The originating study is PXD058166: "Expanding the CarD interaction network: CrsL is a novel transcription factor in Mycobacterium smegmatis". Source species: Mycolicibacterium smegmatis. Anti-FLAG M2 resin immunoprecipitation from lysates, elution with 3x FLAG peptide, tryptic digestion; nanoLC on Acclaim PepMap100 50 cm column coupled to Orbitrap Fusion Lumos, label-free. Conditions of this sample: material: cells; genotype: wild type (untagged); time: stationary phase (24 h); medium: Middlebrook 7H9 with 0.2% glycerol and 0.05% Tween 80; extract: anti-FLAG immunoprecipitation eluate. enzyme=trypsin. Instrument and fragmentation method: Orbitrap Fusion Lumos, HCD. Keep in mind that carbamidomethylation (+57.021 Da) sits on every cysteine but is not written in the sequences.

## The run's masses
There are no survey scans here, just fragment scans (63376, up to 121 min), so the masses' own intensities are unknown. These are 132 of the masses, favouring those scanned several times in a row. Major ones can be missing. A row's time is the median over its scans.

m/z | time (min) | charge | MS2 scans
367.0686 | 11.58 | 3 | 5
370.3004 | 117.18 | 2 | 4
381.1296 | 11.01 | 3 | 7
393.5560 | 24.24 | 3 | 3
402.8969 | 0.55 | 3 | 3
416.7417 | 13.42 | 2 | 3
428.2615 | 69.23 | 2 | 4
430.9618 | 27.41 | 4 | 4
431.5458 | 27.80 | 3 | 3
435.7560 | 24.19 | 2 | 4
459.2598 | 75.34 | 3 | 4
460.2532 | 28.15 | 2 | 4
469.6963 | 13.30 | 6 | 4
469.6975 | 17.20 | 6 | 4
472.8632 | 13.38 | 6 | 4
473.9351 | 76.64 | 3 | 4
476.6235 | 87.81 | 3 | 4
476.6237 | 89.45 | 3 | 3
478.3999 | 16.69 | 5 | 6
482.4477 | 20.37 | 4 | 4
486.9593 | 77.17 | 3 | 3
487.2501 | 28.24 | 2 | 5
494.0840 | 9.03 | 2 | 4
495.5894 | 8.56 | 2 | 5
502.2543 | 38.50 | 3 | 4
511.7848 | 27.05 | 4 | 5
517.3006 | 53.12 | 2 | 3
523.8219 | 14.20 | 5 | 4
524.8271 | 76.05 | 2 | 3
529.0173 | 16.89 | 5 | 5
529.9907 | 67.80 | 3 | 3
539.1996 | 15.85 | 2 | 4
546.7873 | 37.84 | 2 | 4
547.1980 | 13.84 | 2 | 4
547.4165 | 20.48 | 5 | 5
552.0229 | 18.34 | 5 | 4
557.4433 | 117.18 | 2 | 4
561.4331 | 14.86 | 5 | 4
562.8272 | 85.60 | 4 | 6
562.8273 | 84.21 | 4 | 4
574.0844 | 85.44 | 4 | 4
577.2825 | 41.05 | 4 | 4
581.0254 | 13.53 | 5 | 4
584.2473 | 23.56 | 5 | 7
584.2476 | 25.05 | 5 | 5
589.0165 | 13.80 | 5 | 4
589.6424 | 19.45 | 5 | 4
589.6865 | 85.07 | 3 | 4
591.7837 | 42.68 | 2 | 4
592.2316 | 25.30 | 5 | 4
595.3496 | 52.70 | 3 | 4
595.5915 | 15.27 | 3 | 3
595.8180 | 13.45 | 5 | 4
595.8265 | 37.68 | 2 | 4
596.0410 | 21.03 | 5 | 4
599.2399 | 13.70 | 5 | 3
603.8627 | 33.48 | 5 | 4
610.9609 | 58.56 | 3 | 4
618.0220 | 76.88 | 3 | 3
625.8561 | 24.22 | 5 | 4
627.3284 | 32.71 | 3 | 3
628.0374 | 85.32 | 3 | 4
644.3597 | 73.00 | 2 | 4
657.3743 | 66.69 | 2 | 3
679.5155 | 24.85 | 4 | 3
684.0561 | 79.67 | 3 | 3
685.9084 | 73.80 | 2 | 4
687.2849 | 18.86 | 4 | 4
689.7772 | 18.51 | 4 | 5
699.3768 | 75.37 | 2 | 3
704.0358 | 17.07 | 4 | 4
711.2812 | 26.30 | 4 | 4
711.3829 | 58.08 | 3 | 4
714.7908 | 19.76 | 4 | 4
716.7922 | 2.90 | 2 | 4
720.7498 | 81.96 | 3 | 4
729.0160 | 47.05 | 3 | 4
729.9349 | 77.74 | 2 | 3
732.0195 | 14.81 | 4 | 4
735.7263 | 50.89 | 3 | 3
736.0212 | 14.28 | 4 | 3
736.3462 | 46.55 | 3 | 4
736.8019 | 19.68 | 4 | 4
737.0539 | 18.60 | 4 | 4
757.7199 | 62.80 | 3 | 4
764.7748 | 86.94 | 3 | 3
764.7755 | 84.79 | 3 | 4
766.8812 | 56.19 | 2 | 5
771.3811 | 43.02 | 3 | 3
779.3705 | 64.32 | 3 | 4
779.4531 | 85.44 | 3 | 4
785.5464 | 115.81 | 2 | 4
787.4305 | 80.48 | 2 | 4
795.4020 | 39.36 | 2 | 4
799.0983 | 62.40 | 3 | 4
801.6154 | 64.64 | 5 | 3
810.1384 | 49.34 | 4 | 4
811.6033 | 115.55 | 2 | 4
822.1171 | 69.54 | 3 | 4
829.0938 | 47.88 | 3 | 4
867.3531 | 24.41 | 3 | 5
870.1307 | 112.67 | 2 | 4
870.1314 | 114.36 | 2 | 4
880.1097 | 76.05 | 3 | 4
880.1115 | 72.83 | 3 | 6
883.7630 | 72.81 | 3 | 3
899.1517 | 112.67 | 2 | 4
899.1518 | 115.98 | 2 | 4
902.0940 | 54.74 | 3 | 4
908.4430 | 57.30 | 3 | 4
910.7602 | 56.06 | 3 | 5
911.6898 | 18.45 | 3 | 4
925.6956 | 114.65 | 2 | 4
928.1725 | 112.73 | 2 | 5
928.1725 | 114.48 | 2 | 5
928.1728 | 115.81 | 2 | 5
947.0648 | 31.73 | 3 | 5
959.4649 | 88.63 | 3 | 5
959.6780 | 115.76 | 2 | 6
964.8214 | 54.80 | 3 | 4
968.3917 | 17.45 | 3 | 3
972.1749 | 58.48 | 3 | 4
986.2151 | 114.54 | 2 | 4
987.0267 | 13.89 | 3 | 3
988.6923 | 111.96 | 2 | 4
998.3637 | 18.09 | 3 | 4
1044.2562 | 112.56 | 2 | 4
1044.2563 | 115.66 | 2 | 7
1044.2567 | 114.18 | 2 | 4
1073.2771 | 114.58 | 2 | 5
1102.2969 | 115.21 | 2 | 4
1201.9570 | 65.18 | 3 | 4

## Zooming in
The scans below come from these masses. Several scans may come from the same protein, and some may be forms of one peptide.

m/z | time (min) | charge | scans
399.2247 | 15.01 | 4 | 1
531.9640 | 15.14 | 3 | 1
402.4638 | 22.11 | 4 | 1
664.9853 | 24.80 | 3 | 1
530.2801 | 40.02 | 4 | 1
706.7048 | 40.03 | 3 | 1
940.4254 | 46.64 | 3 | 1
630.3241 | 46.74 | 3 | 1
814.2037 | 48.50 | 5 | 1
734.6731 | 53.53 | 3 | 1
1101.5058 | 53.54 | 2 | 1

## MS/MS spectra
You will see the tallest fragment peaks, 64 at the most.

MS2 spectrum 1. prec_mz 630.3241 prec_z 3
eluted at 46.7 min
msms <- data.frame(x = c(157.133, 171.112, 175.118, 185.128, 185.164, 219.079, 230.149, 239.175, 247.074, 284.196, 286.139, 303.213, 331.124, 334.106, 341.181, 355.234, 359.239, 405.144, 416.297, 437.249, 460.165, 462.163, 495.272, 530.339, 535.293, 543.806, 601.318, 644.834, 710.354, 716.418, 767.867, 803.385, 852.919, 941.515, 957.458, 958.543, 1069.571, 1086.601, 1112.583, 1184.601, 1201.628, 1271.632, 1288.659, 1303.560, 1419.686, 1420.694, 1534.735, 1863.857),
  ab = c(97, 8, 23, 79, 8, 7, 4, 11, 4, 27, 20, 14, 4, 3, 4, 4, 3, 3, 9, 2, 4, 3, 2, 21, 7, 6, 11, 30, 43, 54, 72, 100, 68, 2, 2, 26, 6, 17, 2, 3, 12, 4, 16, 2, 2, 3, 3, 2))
Annotation: y1 at 175.118 | y2 at 303.213 | y3 at 416.297 | y4 at 530.339 | y5 at 716.418 | y7 at 958.543 | y8 at 1086.601 | y8^2 at 543.806 | y9 at 1201.628 | y9^2 at 601.318 | y10 at 1288.659 | y10^2 at 644.834 | y11^2 at 710.354 | y12 at 1534.735 | y12^2 at 767.867 | y13^2 at 803.385 | y14^2 at 852.919 | b2 at 185.128 | b3 at 284.196 | b4 at 355.234 | y7-17 at 941.515 | y8-17 at 1069.571 | y8-17^2 at 535.293 | y9-17 at 1184.601 | y10-17 at 1271.632 | a2 at 157.133 | VA internal at 171.112 | MS internal at 219.079 | DM internal at 247.074 | VAD internal at 286.139 | SDQ internal at 331.124 | DMS internal at 334.106 | ADMS internal at 405.144 | SDQE internal at 460.165 | MSDQ internal at 462.163
What it could be:
1) ALVADMSDQEIWNLKR | 0.99
Source protein: Pyruvate dehydrogenase E1 component (aceE, A0R0B0)

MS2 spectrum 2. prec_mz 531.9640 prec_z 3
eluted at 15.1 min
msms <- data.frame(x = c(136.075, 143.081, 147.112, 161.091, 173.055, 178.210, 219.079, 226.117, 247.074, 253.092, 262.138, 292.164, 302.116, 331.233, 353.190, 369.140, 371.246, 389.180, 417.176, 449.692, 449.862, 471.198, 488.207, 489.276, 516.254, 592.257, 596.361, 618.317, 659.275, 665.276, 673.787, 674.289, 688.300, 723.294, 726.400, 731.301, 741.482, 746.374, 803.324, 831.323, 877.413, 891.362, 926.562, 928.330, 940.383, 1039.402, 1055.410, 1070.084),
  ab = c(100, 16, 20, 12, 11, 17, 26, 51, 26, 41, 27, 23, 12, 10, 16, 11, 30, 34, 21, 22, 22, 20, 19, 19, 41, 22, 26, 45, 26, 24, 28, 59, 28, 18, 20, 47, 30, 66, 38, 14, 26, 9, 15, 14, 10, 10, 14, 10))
Annotation: y1 at 147.112 | y3 at 331.233 | y7 at 741.482 | y7^2 at 371.246 | y9 at 926.562 | y11^2 at 596.361 | y13^2 at 726.400 | b2 at 143.081
What it could be:
1) AAMEHKGQPTVILAK | 0.90
Source protein: Pyruvate dehydrogenase E1 component (aceE, A0R0B0)

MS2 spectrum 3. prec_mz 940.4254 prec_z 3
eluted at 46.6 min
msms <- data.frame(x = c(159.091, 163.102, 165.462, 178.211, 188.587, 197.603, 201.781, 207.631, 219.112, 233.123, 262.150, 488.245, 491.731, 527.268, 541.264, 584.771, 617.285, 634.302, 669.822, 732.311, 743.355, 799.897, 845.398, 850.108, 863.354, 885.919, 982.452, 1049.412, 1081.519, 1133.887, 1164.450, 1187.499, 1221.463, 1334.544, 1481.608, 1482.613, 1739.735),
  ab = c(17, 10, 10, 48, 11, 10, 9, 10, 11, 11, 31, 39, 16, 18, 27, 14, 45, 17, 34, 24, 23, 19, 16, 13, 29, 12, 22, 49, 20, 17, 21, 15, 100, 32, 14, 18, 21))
Annotation: y2 at 262.150 | y4 at 488.245 | y5 at 617.285 | y6 at 732.311 | y7 at 863.354 | y9 at 1049.412 | y10 at 1164.450 | y11 at 1221.463 | y12 at 1334.544 | y13 at 1481.608 | b8 at 845.398 | b9 at 982.452 | b9^2 at 491.731 | b10 at 1081.519 | b10^2 at 541.264 | b11^2 at 634.302 | b12^2 at 669.822 | b13^2 at 743.355 | b14^2 at 799.897 | b16^2 at 885.919 | AF internal at 219.112 | imm. W at 159.091 | y13 isotope at 1482.613
What it could be:
1) GIKDTSDQHVWAFLGDGEMDEPESR | 0.99
Source protein: Pyruvate dehydrogenase E1 component (aceE, A0R0B0)

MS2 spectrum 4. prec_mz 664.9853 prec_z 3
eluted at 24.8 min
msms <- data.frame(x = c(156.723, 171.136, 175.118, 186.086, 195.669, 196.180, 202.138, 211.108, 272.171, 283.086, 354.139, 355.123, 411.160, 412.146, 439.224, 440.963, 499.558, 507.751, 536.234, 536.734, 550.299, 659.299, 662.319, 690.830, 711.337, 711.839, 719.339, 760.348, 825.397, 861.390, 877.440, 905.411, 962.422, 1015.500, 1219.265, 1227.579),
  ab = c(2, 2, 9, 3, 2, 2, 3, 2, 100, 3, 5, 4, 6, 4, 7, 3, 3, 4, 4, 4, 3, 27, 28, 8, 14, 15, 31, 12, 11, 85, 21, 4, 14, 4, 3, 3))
Annotation: y1 at 175.118 | y2 at 272.171 | b2 at 186.086 | b9 at 962.422 | b15^2 at 861.390 | y8-17^2 at 507.751 | b5-18 at 411.160 | b5-17 at 412.146
What it could be:
1) ANDGAYVRDHFFGRDPR | 0.75
2) something unlisted | 0.25
Source protein: Pyruvate dehydrogenase E1 component (aceE, A0R0B0), if the peptide is right

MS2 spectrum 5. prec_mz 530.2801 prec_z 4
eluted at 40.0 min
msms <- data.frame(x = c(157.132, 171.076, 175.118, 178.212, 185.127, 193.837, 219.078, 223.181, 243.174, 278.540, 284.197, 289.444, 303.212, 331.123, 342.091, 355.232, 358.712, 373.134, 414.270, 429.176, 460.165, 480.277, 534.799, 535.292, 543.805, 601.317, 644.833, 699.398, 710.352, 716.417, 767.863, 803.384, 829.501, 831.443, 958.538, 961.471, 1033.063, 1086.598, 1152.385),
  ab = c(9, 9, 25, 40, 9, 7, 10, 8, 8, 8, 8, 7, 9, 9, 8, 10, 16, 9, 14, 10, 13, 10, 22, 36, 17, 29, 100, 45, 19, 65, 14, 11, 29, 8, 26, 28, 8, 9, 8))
Relative to scan 1, the neutral mass is about 229.14 Da heavier. Recurring here: scan 1's y7, y8, y8^2, y9^2, y10^2, y11^2, y12^2 and y13^2. Shifted by that mass: that scan's b2 to 414.270 (b4 here).
Annotation: y1 at 175.118 | y2 at 303.212 | y5 at 716.417 | y5^2 at 358.712 | y6 at 829.501 | y7 at 958.538 | y8 at 1086.598 | y8^2 at 543.805 | y9^2 at 601.317 | y10^2 at 644.833 | y11^2 at 710.352 | y12^2 at 767.863 | y13^2 at 803.384 | b4 at 414.270 | b7 at 699.398 | y8-18^2 at 534.799 | y8-17^2 at 535.292 | AL-28 internal at 157.132 | AL internal at 185.127 | MS internal at 219.078 | ALV internal at 284.197 | SDQ internal at 331.123 | ALVA internal at 355.232 | DQE internal at 373.134 | SDQE internal at 460.165
What it could be:
1) TKALVADMSDQEIWNLKR | 0.99
Source protein: Pyruvate dehydrogenase E1 component (aceE, A0R0B0)

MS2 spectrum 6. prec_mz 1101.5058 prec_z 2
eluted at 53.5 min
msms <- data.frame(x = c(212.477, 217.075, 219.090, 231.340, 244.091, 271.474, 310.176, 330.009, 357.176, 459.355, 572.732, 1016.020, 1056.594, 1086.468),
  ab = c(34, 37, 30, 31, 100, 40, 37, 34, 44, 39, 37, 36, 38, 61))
Annotation: y2 at 310.176 | y9 at 1086.468 | b3 at 244.091 | b4 at 357.176
What it could be:
1) DGALVNLMNSTPDGDYQTYK | 0.60
2) something unlisted | 0.40
Source protein: Pyruvate dehydrogenase E1 component (aceE, A0R0B0), if the peptide is right

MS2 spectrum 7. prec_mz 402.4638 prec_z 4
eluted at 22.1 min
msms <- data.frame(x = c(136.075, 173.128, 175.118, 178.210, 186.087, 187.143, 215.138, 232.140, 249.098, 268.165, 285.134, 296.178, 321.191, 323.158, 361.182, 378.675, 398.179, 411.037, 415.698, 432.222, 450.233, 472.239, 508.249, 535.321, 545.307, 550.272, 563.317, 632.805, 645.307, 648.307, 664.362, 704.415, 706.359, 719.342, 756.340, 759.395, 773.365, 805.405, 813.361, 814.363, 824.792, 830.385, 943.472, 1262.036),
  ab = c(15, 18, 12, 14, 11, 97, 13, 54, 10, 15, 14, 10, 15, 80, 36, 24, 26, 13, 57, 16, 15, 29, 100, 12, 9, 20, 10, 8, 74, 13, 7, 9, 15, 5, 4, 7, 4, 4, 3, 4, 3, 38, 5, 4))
Annotation: y1 at 175.118 | y2 at 232.140 | y3 at 361.182 | y4 at 508.249 | y5 at 645.307 | y5^2 at 323.158 | y6 at 773.365 | y7 at 830.385 | y7^2 at 415.698 | y8 at 943.472 | y8^2 at 472.239 | y11^2 at 632.805 | b2 at 215.138 | b5 at 563.317 | b6 at 664.362 | y6-17 at 756.340 | y6-17^2 at 378.675 | y7-17 at 813.361 | b5-18 at 545.307 | a2 at 187.143 | a5 at 535.321 | GQ internal at 186.087 | HF internal at 285.134 | KGYT internal at 450.233 | imm. Y at 136.075
What it could be:
1) TIKGYTLGQHFEGR | 0.99
Source protein: Pyruvate dehydrogenase E1 component (aceE, A0R0B0)

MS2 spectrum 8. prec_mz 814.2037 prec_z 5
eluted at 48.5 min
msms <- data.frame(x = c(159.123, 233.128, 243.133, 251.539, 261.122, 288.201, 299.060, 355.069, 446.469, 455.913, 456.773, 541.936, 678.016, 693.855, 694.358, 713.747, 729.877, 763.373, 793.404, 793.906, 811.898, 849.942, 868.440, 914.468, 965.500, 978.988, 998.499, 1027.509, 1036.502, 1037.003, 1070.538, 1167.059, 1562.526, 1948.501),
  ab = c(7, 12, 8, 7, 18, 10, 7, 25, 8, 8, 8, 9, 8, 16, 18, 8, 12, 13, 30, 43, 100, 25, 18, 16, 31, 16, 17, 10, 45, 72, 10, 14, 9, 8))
Annotation: y2 at 288.201 | y8 at 868.440 | y9 at 965.500 | y13^2 at 763.373 | y14^2 at 811.898 | y17^2 at 998.499 | b12^2 at 693.855 | b14^2 at 793.404 | b15^2 at 849.942 | b16^2 at 914.468 | b17^2 at 978.988 | b18^2 at 1036.502 | PY-28 internal at 233.128 | LE internal at 243.133 | PY internal at 261.122 | b12^2 isotope at 694.358 | b14^2 isotope at 793.906 | b18^2 isotope at 1037.003
What it could be:
1) NFRDVTRVPVSDAQLEEDPYLPPYYHPGPEAPEIR | 0.90
Source protein: Pyruvate dehydrogenase E1 component (aceE, A0R0B0)

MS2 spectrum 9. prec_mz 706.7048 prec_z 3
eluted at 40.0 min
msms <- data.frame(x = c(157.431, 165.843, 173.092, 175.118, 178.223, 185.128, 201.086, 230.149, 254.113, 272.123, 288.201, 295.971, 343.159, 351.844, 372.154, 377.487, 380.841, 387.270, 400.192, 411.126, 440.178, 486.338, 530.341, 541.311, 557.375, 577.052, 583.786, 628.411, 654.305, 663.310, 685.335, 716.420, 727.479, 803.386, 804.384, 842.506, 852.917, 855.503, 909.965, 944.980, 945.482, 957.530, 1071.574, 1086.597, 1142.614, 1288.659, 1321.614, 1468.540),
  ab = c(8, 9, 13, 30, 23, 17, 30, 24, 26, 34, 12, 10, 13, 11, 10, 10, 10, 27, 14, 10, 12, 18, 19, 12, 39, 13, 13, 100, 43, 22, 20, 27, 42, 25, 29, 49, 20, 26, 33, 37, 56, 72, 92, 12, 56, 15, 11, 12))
The same neutral mass as scan 5, at another charge and at about the same time. Shared peaks include that scan's y1, y5, y8 and y13^2.
Annotation: y1 at 175.118 | y4 at 530.341 | y5 at 716.420 | y8 at 1086.597 | y10 at 1288.659 | y13^2 at 803.386 | y14^2 at 852.917 | y16^2 at 944.980 | b2 at 230.149 | y16^2 isotope at 945.482
What it could be:
1) TKALVADMSDQEIWNLKR | 0.90
Source protein: Pyruvate dehydrogenase E1 component (aceE, A0R0B0)

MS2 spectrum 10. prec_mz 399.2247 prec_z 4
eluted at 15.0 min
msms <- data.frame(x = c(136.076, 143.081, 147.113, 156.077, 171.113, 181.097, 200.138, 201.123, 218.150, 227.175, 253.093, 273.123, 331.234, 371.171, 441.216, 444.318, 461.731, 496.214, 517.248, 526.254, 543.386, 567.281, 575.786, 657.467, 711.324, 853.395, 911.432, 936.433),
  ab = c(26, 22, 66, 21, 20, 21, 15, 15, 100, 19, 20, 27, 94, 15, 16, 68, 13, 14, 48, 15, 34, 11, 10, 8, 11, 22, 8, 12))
Same neutral mass as scan 2, in a different charge state and at about the same time. The peaks in common include scan 2's b2, y1 and y3.
Annotation: y1 at 147.113 | y2 at 218.150 | y3 at 331.234 | y4 at 444.318 | y5 at 543.386 | b2 at 143.081 | b8 at 853.395 | b10^2 at 526.254 | b11^2 at 575.786 | y2-18 at 200.138 | y2-17 at 201.123 | b10-18^2 at 517.248 | IL internal at 227.175
What it could be:
1) AAMEHKGQPTVILAK | 0.99
Source protein: Pyruvate dehydrogenase E1 component (aceE, A0R0B0)

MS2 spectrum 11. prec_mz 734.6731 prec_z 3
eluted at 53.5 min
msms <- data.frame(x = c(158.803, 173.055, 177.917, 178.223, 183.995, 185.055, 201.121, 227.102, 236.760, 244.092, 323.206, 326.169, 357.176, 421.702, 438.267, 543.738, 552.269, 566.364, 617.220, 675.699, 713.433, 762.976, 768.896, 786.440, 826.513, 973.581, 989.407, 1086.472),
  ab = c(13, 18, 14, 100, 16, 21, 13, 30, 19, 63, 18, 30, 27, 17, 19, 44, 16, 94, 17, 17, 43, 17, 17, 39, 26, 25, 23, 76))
Annotation: y9 at 1086.472 | y9^2 at 543.738 | b2 at 173.055 | b3 at 244.092 | b4 at 357.176
What it could be:
1) DGALVNLMNSTPDGDYQTYK | 0.90
Source protein: Pyruvate dehydrogenase E1 component (aceE, A0R0B0)

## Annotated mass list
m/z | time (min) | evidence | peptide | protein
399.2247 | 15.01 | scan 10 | AAMEHKGQPTVILAK | aceE
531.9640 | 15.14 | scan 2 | AAMEHKGQPTVILAK | aceE
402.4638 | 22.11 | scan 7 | TIKGYTLGQHFEGR | aceE
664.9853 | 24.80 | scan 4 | ANDGAYVRDHFFGRDPR (uncertain) | aceE, if the peptide is right
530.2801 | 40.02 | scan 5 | TKALVADMSDQEIWNLKR | aceE
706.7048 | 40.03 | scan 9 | TKALVADMSDQEIWNLKR | aceE
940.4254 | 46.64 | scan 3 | GIKDTSDQHVWAFLGDGEMDEPESR | aceE
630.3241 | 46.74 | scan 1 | ALVADMSDQEIWNLKR | aceE
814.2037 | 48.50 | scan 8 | NFRDVTRVPVSDAQLEEDPYLPPYYHPGPEAPEIR | aceE
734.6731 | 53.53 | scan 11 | DGALVNLMNSTPDGDYQTYK | aceE
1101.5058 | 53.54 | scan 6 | DGALVNLMNSTPDGDYQTYK (uncertain) | aceE, if the peptide is right

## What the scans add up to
- Scans 1, 2, 3, 5, 7, 8, 9, 10 and 11: 7 peptides of Pyruvate dehydrogenase E1 component (aceE, A0R0B0). These scans cover residues 245-269, 337-356, 374-391, 405-433 and 449-483 of its 929 residues. Scans 4 and 6 may belong here too.